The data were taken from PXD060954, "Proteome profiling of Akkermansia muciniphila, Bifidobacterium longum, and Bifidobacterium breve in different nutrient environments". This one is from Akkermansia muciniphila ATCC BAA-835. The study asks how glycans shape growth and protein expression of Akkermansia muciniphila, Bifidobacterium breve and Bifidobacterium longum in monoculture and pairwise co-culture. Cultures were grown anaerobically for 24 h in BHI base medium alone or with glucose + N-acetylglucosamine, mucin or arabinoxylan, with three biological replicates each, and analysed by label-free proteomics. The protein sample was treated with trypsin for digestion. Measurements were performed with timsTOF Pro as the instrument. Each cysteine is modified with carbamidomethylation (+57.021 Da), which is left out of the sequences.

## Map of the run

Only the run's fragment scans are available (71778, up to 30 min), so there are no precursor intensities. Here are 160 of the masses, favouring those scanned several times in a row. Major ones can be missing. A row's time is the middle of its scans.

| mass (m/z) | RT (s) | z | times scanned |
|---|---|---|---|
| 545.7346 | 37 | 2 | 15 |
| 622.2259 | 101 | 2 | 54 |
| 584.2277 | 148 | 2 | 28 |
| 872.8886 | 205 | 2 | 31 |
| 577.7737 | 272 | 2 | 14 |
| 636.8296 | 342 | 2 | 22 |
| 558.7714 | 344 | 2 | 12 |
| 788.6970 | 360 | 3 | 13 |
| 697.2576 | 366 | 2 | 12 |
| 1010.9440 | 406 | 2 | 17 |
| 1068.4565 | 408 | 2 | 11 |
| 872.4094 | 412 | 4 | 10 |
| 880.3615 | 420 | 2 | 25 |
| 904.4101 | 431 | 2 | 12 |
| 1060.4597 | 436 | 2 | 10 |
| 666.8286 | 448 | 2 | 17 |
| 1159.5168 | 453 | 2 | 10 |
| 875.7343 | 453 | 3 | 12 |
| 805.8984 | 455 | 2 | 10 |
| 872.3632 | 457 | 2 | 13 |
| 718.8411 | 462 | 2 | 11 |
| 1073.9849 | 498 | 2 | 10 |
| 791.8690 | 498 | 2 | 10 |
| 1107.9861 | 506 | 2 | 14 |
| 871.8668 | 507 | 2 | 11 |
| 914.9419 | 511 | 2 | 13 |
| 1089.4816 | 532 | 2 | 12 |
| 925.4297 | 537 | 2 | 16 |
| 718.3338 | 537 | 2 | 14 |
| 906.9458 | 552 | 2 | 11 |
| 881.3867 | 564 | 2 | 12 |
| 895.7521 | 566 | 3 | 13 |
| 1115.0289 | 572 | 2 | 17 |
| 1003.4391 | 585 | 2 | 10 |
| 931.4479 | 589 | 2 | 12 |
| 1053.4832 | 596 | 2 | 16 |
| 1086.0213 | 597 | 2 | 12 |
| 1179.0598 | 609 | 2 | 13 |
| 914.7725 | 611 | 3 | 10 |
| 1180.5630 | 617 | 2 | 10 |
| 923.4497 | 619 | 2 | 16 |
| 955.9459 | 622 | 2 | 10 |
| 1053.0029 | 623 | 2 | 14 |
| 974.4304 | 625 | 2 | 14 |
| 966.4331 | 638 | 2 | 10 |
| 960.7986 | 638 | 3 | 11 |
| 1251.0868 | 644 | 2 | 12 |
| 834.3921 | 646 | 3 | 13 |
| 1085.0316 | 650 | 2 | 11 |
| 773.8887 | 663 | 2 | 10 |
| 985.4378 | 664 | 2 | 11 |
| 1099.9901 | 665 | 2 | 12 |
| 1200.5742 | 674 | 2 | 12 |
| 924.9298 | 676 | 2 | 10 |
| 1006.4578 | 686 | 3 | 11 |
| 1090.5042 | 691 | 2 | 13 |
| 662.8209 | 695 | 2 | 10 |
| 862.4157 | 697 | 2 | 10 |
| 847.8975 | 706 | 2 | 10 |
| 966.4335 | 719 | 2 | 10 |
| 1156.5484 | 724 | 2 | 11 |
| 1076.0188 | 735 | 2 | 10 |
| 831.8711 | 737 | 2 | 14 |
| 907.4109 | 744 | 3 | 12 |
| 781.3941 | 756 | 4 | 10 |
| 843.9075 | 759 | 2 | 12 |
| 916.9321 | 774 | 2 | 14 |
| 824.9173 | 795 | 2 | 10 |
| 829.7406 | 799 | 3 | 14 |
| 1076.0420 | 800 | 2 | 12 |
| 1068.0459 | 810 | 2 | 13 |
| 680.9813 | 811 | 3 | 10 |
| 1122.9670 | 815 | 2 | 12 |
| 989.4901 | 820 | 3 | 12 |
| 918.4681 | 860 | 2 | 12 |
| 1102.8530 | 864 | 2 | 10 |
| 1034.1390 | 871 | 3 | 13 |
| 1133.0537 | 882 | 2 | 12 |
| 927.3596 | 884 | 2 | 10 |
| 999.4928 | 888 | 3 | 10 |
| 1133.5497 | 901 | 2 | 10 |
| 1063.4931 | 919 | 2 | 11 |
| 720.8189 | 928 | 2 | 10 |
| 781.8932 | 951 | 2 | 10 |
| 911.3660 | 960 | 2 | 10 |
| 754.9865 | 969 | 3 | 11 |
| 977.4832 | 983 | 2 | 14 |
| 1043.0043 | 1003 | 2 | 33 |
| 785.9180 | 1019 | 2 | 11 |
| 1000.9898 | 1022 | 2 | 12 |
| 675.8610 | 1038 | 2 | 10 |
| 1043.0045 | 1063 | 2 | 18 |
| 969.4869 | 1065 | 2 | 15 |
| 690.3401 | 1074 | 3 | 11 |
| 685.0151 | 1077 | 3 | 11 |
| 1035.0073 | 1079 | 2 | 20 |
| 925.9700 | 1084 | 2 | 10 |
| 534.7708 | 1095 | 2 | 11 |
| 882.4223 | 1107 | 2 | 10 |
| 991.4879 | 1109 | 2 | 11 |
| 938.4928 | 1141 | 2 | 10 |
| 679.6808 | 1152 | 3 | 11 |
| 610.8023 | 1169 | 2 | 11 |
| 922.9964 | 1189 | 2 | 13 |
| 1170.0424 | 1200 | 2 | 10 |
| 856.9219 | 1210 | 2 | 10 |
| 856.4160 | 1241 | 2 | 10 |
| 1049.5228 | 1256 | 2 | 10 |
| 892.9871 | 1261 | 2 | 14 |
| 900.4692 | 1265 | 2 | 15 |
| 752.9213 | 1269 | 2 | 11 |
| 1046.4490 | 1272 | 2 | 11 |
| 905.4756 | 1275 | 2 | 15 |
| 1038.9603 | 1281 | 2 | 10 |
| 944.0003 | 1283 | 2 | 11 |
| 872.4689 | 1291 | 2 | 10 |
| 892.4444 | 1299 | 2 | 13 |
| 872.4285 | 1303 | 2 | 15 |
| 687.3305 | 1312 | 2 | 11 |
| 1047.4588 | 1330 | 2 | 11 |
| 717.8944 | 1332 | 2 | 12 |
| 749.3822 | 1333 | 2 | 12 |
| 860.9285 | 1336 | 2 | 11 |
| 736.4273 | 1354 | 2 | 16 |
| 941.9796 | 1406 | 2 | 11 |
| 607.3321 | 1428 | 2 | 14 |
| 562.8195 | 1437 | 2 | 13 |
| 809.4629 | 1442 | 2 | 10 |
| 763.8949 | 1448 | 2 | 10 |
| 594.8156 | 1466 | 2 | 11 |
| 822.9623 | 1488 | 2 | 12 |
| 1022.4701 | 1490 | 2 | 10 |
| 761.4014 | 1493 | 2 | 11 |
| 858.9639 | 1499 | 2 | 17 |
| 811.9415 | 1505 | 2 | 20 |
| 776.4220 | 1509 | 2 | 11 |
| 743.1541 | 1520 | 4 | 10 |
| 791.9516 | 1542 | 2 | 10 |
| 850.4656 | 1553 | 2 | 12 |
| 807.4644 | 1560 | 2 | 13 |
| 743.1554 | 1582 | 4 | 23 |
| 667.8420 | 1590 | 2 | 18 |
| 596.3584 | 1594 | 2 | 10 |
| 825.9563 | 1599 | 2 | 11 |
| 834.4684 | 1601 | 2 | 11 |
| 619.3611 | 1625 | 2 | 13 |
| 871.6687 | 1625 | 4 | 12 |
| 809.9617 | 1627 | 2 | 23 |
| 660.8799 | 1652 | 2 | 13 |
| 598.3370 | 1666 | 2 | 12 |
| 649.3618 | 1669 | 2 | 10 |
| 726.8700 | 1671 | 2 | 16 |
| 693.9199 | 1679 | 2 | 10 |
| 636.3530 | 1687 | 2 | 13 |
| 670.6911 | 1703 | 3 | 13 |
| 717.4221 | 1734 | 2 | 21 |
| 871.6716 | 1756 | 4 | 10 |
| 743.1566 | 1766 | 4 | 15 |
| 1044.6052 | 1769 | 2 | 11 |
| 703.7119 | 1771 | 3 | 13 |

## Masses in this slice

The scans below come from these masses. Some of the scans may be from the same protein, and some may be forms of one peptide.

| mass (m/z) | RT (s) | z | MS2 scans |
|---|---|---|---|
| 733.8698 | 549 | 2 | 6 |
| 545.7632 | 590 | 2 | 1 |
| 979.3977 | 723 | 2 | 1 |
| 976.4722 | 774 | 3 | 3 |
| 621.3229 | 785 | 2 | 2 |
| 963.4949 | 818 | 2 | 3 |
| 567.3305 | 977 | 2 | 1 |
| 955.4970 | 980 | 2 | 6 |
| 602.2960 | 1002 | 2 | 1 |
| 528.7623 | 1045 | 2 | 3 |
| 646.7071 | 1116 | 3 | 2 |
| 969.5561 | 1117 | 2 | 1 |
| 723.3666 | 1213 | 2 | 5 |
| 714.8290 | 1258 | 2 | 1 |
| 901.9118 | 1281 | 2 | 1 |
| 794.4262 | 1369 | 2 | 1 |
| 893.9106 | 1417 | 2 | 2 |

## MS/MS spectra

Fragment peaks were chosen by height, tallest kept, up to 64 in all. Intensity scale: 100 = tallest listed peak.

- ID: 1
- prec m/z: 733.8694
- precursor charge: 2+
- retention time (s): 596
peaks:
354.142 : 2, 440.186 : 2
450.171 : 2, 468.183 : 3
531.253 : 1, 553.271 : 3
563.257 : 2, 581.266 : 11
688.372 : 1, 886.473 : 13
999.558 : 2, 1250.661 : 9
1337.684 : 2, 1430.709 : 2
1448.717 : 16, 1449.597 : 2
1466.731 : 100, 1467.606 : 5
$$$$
Match: ESHNLPTTGQLNR
Probability: 99%
Close rivals: none found
From: GTPase Der (der, B2UMV5)
Fragment annotation: {"y6": 688.372, "y8": 886.473, "y9": 999.558, "y11": 1250.661, "y12": 1337.684, "b3": 354.142, "b4": 468.183, "b5": 581.266, "b4-H2O": 450.171, "b5-H2O": 563.257, "a4": 440.186, "a5": 553.271, "precursor": 1466.731}

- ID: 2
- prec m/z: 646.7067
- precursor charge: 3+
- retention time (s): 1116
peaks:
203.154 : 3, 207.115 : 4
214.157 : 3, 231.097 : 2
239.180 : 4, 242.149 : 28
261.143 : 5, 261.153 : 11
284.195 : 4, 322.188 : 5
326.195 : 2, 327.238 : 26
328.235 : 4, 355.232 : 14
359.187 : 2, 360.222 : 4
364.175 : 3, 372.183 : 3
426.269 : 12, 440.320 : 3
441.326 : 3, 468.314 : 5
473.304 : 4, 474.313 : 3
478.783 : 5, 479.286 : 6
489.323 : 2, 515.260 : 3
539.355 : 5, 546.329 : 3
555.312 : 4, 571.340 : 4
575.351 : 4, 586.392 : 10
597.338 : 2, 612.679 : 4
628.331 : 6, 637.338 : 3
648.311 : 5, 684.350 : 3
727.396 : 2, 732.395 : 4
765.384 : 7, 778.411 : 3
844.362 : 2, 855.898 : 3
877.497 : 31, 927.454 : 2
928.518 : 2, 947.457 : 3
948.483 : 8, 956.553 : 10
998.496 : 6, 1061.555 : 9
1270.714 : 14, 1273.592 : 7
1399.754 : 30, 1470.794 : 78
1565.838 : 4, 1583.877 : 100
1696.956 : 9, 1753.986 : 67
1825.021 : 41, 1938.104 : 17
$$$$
Match: IAGIIAEEGKPCIIIVNK
Probability: 99%
Close rivals: none found
From: GTPase Der (der, B2UMV5)
Fragment annotation: {"y2": 261.153, "y3": 360.222, "y4": 473.304, "y5": 586.392, "y8": 956.553, "y8++": 478.783, "y10++": 571.340, "y11": 1270.714, "y12": 1399.754, "y13": 1470.794, "y14": 1583.877, "y15": 1696.956, "y16": 1753.986, "y16++": 877.497, "y17": 1825.021, "b3": 242.149, "b4": 355.232, "b5": 468.314, "b6": 539.355, "y13-NH3++": 727.396, "a3": 214.157, "a4": 327.238, "a5": 440.320, "precursor": 1938.104, "internal-GII": 284.195, "internal-PCIII": 597.338}

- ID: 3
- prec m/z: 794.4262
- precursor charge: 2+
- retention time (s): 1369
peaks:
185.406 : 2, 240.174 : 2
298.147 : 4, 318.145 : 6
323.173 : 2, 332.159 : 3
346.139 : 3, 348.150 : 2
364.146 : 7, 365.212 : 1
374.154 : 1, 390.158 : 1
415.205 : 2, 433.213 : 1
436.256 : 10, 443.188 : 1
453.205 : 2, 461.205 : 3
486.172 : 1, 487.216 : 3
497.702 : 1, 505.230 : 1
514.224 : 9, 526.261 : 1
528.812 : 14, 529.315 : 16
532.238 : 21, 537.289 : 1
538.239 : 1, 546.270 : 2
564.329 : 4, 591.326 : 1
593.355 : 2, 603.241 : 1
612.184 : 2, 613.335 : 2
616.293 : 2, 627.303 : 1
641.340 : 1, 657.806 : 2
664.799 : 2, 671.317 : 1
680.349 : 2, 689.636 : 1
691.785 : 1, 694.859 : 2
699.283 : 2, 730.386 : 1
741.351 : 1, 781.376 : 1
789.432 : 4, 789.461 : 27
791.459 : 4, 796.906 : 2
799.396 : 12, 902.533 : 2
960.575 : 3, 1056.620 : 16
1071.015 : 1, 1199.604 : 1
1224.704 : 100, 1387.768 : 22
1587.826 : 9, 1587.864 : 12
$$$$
Match: EAYPAPGIPVIFSAR
Probability: 90%
Close rivals: none found
From: GTPase Der (der, B2UMV5)
Fragment annotation: {"y7": 789.461, "y8": 902.533, "y10": 1056.620, "y10++": 528.812, "y11++": 564.329, "y12": 1224.704, "y13": 1387.768, "b3": 364.146, "b4": 461.205, "b5": 532.238, "b8": 799.396, "b3-H2O": 346.139, "b4-H2O": 443.188, "b5-H2O": 514.224, "b8-H2O": 781.376, "internal-PAPG": 323.173, "internal-AYP": 332.159, "internal-PAPGI": 436.256, "y10++ isotope": 529.315}

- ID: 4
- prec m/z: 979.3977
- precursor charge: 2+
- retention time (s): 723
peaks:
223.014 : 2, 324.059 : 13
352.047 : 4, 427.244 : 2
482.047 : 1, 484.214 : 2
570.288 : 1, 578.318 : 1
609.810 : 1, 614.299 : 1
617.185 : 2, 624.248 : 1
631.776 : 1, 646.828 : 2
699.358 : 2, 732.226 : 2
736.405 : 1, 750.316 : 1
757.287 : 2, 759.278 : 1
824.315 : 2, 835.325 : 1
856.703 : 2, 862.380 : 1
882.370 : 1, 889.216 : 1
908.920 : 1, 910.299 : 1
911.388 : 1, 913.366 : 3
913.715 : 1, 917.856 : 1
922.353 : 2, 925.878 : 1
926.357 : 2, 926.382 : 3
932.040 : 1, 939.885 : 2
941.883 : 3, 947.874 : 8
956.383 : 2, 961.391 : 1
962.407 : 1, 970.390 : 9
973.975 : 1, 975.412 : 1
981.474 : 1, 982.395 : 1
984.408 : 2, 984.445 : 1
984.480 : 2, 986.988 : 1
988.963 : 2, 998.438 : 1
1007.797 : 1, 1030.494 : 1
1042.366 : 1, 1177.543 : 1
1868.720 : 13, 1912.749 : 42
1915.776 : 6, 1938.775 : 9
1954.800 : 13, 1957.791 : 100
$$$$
Match: none found

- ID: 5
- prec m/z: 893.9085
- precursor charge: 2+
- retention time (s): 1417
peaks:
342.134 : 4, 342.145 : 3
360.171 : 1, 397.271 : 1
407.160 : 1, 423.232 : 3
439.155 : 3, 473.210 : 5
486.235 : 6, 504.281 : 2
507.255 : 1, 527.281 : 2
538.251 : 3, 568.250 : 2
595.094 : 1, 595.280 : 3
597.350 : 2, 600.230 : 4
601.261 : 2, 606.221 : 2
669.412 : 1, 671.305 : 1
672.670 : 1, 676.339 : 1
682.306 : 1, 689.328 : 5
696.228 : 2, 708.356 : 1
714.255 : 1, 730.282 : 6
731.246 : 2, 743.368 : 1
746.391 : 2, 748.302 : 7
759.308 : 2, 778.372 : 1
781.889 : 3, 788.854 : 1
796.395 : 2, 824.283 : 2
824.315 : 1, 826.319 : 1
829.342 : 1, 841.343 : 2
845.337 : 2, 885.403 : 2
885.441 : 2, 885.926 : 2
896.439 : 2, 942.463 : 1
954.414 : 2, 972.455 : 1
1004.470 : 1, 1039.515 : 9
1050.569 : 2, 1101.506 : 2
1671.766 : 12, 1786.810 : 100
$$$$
Match: NPFNGSMPFSLGDTFR
Probability: 90%
Close rivals: none found
From: Ice-binding protein C-terminal domain-containing protein (Amuc_1560, B2ULJ4)
Fragment annotation: {"y3": 423.232, "y4": 538.251, "y5": 595.280, "y6": 708.356, "y8": 942.463, "y9": 1039.515, "b4": 473.210, "b7": 748.302, "y7-NH3": 778.372, "b3-NH3": 342.145, "b6-NH3": 600.230, "b7-H2O": 730.282, "precursor-NH3++": 885.403, "precursor": 1786.810}

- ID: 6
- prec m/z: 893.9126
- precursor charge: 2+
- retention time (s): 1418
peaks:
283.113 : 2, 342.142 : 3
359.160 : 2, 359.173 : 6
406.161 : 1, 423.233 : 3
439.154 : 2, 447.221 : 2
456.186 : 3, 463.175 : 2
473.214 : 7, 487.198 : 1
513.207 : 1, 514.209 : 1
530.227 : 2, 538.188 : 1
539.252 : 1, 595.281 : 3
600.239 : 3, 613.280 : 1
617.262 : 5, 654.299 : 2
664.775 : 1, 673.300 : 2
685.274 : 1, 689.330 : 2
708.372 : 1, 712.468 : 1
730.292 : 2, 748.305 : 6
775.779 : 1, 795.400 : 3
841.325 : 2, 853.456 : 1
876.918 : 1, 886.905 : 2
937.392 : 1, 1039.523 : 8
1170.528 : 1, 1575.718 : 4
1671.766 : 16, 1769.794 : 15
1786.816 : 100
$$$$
Same precursor as scan 5 and at about the same time. Recurring here: scan 5's b4, b7, y3, y5, y6 and y9.
Match: NPFNGSMPFSLGDTFR
Probability: 99%
Close rivals: none found
From: Ice-binding protein C-terminal domain-containing protein (Amuc_1560, B2ULJ4)
Fragment annotation: {"y3": 423.233, "y5": 595.281, "y6": 708.372, "y7": 795.400, "y9": 1039.523, "y14": 1575.718, "b3": 359.173, "b4": 473.214, "b5": 530.227, "b6": 617.262, "b7": 748.305, "b3-NH3": 342.142, "b4-NH3": 456.186, "b5-NH3": 513.207, "b6-NH3": 600.239, "b7-H2O": 730.292, "precursor": 1786.816}

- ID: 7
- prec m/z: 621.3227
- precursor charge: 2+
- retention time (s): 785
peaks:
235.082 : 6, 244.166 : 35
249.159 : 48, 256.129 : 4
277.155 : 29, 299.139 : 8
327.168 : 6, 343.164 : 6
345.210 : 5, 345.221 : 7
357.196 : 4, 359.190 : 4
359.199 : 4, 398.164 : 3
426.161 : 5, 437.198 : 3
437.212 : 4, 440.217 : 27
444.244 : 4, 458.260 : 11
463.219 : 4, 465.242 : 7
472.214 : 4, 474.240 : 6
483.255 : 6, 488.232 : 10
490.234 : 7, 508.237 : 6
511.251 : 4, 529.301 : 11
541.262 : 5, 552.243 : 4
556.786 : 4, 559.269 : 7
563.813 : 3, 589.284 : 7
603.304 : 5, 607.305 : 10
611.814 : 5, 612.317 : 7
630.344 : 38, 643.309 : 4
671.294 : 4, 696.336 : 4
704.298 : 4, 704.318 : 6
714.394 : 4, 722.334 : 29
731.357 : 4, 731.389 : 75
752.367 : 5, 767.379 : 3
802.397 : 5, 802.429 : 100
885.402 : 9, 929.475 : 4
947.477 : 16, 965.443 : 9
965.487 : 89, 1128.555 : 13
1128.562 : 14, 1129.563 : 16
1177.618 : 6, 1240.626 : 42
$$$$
Match: IYYATTAVDPK
Probability: 99%
Close rivals: none found
From: GTPase Der (der, B2UMV5)
Fragment annotation: {"y2": 244.166, "y3": 359.190, "y4": 458.260, "y5": 529.301, "y6": 630.344, "y7": 731.389, "y8": 802.429, "y9": 965.487, "y9++": 483.255, "y10": 1128.555, "b2": 277.155, "b3": 440.217, "b4": 511.251, "y7-H2O++": 357.196, "y9-H2O": 947.477, "y9-H2O++": 474.240, "a2": 249.159, "precursor-H2O++": 612.317, "y10 isotope": 1129.563}

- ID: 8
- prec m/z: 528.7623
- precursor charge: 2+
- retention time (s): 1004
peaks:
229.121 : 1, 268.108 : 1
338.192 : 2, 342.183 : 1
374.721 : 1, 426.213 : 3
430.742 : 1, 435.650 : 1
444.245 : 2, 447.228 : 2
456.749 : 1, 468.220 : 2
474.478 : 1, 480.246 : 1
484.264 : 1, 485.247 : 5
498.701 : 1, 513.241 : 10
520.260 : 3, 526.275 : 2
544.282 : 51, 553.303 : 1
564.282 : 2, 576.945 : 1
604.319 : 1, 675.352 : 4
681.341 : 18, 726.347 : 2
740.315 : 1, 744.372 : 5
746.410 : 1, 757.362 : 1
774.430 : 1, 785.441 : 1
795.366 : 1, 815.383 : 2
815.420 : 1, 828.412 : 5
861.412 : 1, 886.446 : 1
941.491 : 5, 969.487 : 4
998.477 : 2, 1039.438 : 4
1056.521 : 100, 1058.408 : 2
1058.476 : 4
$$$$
Match: DLFHPNASR
Probability: 99%
Close rivals: none found
From: GTPase Der (der, B2UMV5)
Fragment annotation: {"y4": 447.228, "y5": 544.282, "y6": 681.341, "y7": 828.412, "y8": 941.491, "b2": 229.121, "b4": 513.241, "b7": 795.366, "y5-H2O": 526.275, "a4": 485.247, "precursor-NH3++": 520.260, "precursor": 1056.521}

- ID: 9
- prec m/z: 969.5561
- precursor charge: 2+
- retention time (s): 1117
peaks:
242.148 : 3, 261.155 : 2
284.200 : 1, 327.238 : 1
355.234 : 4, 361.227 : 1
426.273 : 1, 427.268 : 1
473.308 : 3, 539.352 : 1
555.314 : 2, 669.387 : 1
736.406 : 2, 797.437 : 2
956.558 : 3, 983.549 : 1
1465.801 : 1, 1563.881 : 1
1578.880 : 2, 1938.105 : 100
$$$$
Same neutral mass as scan 2, at another charge and at about the same time. Shared peaks include that scan's b3, b4, b6, y2, y4 and y8.
Match: IAGIIAEEGKPCIIIVNK
Probability: 90%
Close rivals: none found
From: GTPase Der (der, B2UMV5)
Fragment annotation: {"y2": 261.155, "y4": 473.308, "y8": 956.558, "b3": 242.148, "b4": 355.234, "b6": 539.352, "b8": 797.437, "b14": 1465.801, "b15": 1578.880, "a4": 327.238, "precursor": 1938.105}

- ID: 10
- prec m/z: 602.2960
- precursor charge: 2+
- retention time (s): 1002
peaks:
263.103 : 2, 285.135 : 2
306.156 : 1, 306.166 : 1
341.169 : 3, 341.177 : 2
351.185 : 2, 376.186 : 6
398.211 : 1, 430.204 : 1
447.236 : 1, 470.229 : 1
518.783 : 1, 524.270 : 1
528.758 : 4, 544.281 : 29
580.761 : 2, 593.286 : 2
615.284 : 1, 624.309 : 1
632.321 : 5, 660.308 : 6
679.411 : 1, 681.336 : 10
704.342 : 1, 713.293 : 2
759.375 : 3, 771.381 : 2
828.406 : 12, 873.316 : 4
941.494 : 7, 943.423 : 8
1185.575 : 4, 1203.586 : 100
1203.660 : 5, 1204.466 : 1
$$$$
Compared with scan 8, the neutral mass is about 147.07 Da heavier. Recurring here: scan 8's y4, y5, y6, y7 and y8. Shifted by that mass: scan 8's b2 to 376.186 (b3 here), b4 to 660.308 (b5 here).
Match: FDLFHPNASR
Probability: 99%
Close rivals: none found
From: GTPase Der (der, B2UMV5)
Fragment annotation: {"y4": 447.236, "y5": 544.281, "y6": 681.336, "y6++": 341.177, "y7": 828.406, "y8": 941.494, "y9++": 528.758, "b2": 263.103, "b3": 376.186, "b5": 660.308, "y4-NH3": 430.204, "a5": 632.321, "precursor-H2O++": 593.286, "precursor": 1203.586}

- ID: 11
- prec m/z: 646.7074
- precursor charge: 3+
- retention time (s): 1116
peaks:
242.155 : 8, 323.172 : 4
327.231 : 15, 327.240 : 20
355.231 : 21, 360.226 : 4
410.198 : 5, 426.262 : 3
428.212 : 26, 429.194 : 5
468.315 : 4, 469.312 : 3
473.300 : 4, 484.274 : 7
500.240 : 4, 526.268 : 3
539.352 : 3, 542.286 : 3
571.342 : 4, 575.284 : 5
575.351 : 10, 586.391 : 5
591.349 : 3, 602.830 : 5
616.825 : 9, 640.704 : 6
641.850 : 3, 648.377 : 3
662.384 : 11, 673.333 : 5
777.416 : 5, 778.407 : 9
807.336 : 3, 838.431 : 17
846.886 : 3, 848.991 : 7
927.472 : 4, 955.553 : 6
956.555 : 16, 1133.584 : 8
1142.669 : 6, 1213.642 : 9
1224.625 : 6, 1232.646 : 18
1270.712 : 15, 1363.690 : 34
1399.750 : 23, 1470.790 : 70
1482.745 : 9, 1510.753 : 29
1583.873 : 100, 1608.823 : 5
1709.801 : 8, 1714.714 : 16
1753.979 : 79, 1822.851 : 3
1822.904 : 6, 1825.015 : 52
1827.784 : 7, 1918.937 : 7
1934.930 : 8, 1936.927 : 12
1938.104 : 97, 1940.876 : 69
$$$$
The same precursor as scan 2 and at about the same time. Recurring here: scan 2's y8, y10++, y11, y12, y13, y14, y16 and y17.
Match: IAGIIAEEGKPCIIIVNK
Probability: 99%
Close rivals: none found
From: GTPase Der (der, B2UMV5)
Fragment annotation: {"y3": 360.226, "y4": 473.300, "y5": 586.391, "y8": 956.555, "y10++": 571.342, "y11": 1270.712, "y12": 1399.750, "y13": 1470.790, "y14": 1583.873, "y16": 1753.979, "y17": 1825.015, "b4": 355.231, "b5": 468.315, "b6": 539.352, "a4": 327.240, "precursor-H2O+++": 640.704, "precursor": 1938.104}

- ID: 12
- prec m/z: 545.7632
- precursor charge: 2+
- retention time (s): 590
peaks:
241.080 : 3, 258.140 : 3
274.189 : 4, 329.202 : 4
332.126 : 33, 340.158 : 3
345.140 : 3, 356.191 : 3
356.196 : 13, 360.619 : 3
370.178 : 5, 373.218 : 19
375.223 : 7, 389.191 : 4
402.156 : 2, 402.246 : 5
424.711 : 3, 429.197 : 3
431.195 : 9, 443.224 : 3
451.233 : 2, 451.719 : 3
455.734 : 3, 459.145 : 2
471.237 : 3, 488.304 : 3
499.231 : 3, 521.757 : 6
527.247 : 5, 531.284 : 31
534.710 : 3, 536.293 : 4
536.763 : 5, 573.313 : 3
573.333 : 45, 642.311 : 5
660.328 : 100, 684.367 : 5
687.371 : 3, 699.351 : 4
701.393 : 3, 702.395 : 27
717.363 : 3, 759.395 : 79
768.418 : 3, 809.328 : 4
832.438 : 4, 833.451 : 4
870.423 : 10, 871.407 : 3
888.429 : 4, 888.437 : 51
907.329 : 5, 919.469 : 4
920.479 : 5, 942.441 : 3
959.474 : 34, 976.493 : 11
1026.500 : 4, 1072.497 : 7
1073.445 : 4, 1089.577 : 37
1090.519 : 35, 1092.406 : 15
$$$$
Match: MAEVEEQVR
Probability: 99%
Close rivals: none found
From: GTPase Der (der, B2UMV5)
Fragment annotation: {"y2": 274.189, "y3": 402.246, "y4": 531.284, "y5": 660.328, "y6": 759.395, "y7": 888.437, "y8": 959.474, "b3": 332.126, "b4": 431.195, "y7-H2O": 870.423, "y7-NH3": 871.407, "y8-NH3": 942.441, "y8-H2O++": 471.237, "precursor": 1090.519, "internal-AEVE": 429.197}

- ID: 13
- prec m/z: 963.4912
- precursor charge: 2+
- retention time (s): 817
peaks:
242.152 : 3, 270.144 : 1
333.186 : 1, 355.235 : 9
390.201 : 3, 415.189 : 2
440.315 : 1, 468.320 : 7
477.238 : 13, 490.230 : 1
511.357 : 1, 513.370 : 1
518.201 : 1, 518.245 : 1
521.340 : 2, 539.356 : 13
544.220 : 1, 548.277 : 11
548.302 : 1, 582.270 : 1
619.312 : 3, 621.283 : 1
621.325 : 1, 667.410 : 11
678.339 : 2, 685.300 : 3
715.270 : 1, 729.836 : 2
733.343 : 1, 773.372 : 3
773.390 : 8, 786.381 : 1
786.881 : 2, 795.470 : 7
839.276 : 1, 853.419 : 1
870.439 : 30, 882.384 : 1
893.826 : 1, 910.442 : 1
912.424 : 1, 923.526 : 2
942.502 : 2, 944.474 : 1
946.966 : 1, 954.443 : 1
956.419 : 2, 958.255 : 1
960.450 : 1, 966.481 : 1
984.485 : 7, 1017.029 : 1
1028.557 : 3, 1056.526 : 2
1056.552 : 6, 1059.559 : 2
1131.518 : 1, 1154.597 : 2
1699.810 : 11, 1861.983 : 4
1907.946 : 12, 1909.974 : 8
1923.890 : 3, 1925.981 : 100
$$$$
Match: LIQLAQQM(+15.99)NPPGAASGSAR
Probability: 99%
Close rivals: none found
From: GTPase Der (der, B2UMV5)
Fragment annotation: {"y3": 333.186, "y5": 477.238, "y6": 548.277, "y7": 619.312, "y9": 773.390, "y10": 870.439, "y11": 984.485, "y12": 1131.518, "y15++": 729.836, "y16++": 786.381, "y17": 1699.810, "b3": 355.235, "b4": 468.320, "b5": 539.356, "b6": 667.410, "b7": 795.470, "b8": 942.502, "b9": 1056.552, "y10-NH3": 853.419, "y11-H2O": 966.481, "y13-H2O++": 621.283, "b5-H2O": 521.340, "a5": 511.357, "a9": 1028.557, "precursor": 1925.981, "internal-QQM(+15.99)N": 518.201, "y16++ isotope": 786.881}

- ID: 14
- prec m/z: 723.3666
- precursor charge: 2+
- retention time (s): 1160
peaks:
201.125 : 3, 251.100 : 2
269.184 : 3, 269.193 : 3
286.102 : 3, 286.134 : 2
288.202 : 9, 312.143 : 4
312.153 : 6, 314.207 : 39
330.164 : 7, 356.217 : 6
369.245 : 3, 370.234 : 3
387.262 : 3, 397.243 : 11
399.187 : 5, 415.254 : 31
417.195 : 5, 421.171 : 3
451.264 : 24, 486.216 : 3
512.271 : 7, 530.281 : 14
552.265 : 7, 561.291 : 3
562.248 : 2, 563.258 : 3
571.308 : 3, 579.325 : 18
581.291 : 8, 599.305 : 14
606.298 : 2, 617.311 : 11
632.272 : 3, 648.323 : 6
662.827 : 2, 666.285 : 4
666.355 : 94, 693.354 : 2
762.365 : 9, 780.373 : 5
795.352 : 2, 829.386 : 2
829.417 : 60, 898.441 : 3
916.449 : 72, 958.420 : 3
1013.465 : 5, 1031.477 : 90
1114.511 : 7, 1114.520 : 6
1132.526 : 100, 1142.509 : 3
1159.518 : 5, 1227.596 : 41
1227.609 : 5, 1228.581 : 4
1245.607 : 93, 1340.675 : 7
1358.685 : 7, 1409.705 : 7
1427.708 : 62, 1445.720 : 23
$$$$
Match: SLLTDSYSQYLR
Probability: 99%
Close rivals: none found
From: GTPase Der (der, B2UMV5)
Fragment annotation: {"y2": 288.202, "y3": 451.264, "y4": 579.325, "y5": 666.355, "y6": 829.417, "y7": 916.449, "y8": 1031.477, "y9": 1132.526, "y10": 1245.607, "y11": 1358.685, "b2": 201.125, "b3": 314.207, "b4": 415.254, "b5": 530.281, "b6": 617.311, "b7": 780.373, "y7-H2O": 898.441, "y8-H2O": 1013.465, "y9-H2O": 1114.520, "y10-H2O": 1227.596, "y10-NH3": 1228.581, "y11-H2O": 1340.675, "b4-H2O": 397.243, "b5-H2O": 512.271, "b6-H2O": 599.305, "b7-H2O": 762.365, "a4": 387.262, "precursor": 1445.720, "internal-SY": 251.100, "internal-LTD-H2O": 312.153, "internal-LTD": 330.164, "internal-LTDS": 417.195}

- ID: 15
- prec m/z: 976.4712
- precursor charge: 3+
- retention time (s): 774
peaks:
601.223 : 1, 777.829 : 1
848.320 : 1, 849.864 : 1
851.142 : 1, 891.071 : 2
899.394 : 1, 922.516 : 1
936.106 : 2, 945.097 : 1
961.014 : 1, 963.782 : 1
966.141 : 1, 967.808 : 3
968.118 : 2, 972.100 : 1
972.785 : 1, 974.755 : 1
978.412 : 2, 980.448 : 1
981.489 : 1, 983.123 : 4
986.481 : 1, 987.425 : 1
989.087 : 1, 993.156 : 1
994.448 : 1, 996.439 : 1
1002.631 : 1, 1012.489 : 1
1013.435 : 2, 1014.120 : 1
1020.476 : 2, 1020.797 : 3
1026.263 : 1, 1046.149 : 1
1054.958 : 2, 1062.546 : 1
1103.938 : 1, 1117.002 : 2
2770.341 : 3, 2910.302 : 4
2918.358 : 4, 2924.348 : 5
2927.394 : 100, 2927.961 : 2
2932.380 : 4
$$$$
Match: no confident match

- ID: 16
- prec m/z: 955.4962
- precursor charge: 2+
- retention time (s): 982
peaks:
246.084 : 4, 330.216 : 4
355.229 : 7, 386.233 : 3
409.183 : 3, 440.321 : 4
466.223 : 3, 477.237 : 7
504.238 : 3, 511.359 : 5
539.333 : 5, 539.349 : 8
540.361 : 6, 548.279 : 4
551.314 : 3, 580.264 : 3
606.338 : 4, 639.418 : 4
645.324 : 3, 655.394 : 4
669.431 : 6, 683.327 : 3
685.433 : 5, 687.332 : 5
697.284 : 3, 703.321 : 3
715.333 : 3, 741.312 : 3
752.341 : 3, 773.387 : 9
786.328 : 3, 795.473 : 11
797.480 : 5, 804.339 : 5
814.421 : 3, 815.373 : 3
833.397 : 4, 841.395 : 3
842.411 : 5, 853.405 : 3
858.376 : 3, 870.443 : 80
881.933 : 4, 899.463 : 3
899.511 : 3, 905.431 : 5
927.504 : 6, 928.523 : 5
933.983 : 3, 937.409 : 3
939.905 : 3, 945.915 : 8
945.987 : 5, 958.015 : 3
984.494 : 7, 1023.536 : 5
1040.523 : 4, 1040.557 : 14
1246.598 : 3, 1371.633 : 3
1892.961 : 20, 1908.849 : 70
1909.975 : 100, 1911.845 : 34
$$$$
Relative to scan 13, the neutral mass is about 15.99 Da lighter. The peaks in common include scan 13's b3, b5, b7, y5, y6, y9, y10 and y11. Moved by the same mass: scan 13's b9 to 1040.557.
Match: LIQLAQQMNPPGAASGSAR
Probability: 99%
Close rivals: none found
From: GTPase Der (der, B2UMV5)
Fragment annotation: {"y5": 477.237, "y6": 548.279, "y9": 773.387, "y10": 870.443, "y11": 984.494, "y14": 1371.633, "y17++": 842.411, "b3": 355.229, "b5": 539.349, "b7": 795.473, "b9": 1040.557, "y10-NH3": 853.405, "y17-H2O++": 833.397, "b9-NH3": 1023.536, "a5": 511.359, "precursor": 1909.975}

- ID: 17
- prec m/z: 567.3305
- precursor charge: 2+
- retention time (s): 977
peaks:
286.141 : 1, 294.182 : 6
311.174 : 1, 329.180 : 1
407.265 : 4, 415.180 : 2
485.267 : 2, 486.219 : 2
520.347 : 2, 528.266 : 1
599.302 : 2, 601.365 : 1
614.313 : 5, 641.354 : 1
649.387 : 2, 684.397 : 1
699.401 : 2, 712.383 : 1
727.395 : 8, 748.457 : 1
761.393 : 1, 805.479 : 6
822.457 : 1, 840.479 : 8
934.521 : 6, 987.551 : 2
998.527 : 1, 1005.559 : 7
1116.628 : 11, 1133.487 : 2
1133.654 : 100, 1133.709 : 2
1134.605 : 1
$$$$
Match: KAEGVEIIFK
Probability: 99%
Close rivals: none found
From: GTPase Der (der, B2UMV5)
Fragment annotation: {"y2": 294.182, "y3": 407.265, "y4": 520.347, "y5": 649.387, "y6": 748.457, "y7": 805.479, "y8": 934.521, "y9": 1005.559, "b3": 329.180, "b5": 485.267, "b6": 614.313, "b7": 727.395, "b8": 840.479, "b9": 987.551, "b3-H2O": 311.174, "a7": 699.401, "precursor": 1133.654, "internal-EGV": 286.141, "internal-EGVE": 415.180}

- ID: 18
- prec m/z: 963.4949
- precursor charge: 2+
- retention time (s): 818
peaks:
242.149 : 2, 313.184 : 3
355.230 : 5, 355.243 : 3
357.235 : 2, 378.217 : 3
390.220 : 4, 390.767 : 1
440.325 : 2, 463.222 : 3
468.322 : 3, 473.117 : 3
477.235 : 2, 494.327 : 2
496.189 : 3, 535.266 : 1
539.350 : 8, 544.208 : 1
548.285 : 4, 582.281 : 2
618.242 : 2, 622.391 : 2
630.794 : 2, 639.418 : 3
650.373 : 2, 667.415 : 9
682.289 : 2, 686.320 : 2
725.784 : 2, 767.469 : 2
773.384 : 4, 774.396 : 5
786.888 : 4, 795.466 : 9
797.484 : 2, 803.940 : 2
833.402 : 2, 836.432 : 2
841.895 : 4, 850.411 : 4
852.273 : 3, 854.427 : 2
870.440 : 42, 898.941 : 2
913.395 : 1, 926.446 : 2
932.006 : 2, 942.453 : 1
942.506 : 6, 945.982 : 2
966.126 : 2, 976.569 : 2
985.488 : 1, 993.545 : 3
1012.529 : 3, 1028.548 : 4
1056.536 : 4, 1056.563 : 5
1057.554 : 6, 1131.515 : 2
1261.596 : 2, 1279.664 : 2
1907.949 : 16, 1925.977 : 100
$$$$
The same precursor as scan 13 and at about the same time. The peaks in common include that scan's b7, b8, b9, y5, y6, y9, y10 and y12.
Match: LIQLAQQM(+15.99)NPPGAASGSAR
Probability: 99%
Close rivals: none found
From: GTPase Der (der, B2UMV5)
Fragment annotation: {"y5": 477.235, "y6": 548.285, "y9": 773.384, "y10": 870.440, "y12": 1131.515, "y17++": 850.411, "b3": 355.230, "b4": 468.322, "b5": 539.350, "b6": 667.415, "b7": 795.466, "b8": 942.506, "b9": 1056.563, "y17-NH3++": 841.895, "a4": 440.325, "a6": 639.418, "a9": 1028.548, "precursor": 1925.977, "internal-QLA": 313.184}

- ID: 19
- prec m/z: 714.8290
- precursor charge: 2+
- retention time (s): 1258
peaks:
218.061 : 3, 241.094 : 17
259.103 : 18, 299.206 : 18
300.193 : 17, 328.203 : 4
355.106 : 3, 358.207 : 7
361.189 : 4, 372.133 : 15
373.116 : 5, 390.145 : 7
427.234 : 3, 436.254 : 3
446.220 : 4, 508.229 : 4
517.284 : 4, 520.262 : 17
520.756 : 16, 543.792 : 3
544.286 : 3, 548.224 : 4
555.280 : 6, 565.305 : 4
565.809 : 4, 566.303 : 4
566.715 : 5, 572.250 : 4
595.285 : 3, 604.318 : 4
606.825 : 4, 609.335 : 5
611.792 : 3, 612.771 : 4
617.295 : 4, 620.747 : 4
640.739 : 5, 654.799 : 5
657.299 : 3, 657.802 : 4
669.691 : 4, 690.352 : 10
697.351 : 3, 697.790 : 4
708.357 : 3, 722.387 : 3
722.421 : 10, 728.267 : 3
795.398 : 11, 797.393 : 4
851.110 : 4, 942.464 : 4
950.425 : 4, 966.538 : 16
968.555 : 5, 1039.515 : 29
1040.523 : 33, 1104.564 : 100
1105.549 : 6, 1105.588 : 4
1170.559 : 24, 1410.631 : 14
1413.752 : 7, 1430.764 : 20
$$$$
Compared with scan 5, this peptide measures about 358.16 Da lighter. The peaks in common include scan 5's y5, y6, y8 and y9. Moved by the same mass: that scan's b7 to 390.145 (b4 here).
Match: NGSMPFSLGDTFR
Probability: 99%
Close rivals: none found
From: Ice-binding protein C-terminal domain-containing protein (Amuc_1560, B2ULJ4)
Fragment annotation: {"y5": 595.285, "y6": 708.357, "y7": 795.398, "y8": 942.464, "y9": 1039.515, "y9++": 520.262, "y10": 1170.559, "y12++": 657.802, "b3": 259.103, "b4": 390.145, "y6-H2O": 690.352, "b3-H2O": 241.094, "b4-H2O": 372.133, "b4-NH3": 373.116, "internal-PFSLGD": 617.295, "y9 isotope": 1040.523}

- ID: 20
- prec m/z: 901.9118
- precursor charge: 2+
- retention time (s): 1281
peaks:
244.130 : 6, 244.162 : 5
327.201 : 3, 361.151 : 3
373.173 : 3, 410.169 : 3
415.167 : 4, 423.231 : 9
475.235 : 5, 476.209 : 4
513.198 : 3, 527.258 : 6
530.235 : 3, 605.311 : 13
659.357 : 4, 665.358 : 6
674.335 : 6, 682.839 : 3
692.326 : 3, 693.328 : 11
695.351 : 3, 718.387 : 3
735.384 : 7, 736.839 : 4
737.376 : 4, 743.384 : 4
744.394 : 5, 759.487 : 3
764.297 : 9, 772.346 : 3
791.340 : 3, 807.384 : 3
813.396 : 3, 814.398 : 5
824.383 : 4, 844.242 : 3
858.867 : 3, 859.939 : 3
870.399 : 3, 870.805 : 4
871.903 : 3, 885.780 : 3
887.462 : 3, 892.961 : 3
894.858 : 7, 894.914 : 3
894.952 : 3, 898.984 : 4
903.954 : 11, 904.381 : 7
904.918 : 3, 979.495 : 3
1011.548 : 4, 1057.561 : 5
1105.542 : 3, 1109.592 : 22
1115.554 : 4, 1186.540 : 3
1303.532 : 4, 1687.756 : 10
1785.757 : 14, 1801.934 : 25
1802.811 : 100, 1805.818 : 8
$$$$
Relative to scan 6, this peptide measures about 16.00 Da heavier. The peaks in common include that scan's b5 and y3. Shifted by that mass: that scan's b7 to 764.297.
Match: NPFNGSM(+15.99)PFSLGDTFR
Probability: 90%
Close rivals: none found
From: Ice-binding protein C-terminal domain-containing protein (Amuc_1560, B2ULJ4)
Fragment annotation: {"y3": 423.231, "y10": 1186.540, "b5": 530.235, "b7": 764.297, "precursor": 1802.811}

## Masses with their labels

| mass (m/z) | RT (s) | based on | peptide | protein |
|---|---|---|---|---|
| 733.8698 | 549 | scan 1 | ESHNLPTTGQLNR | der |
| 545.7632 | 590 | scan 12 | MAEVEEQVR | der |
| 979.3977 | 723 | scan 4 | unknown | - |
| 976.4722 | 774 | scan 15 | unknown | - |
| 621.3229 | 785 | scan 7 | IYYATTAVDPK | der |
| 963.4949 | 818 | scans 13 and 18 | LIQLAQQM(+15.99)NPPGAASGSAR | der |
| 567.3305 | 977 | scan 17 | KAEGVEIIFK | der |
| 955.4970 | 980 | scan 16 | LIQLAQQMNPPGAASGSAR | der |
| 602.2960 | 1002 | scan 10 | FDLFHPNASR | der |
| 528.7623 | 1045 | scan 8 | DLFHPNASR | der |
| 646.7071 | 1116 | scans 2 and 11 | IAGIIAEEGKPCIIIVNK | der |
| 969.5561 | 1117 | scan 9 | IAGIIAEEGKPCIIIVNK | der |
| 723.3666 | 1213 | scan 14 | SLLTDSYSQYLR | der |
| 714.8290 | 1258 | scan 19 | NGSMPFSLGDTFR | Ice-binding protein C-terminal domain-containing protein (B2ULJ4) |
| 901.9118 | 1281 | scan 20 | NPFNGSM(+15.99)PFSLGDTFR | Ice-binding protein C-terminal domain-containing protein (B2ULJ4) |
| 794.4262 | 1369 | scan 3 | EAYPAPGIPVIFSAR | der |
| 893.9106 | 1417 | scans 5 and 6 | NPFNGSMPFSLGDTFR | Ice-binding protein C-terminal domain-containing protein (B2ULJ4) |

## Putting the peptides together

- Scans 1, 2, 3, 7, 8, 9, 10, 11, 12, 13, 14, 16, 17 and 18: 10 peptides of GTPase Der (der, B2UMV5). These scans cover residues 292-319, 323-331, 349-358, 366-397, 401-411, 428-439 and 444-458 of its 464 residues.
- Scans 5, 6, 19 and 20: 2 peptides of Ice-binding protein C-terminal domain-containing protein (Amuc_1560, B2ULJ4). These scans cover residues 86-101 of its 262 residues.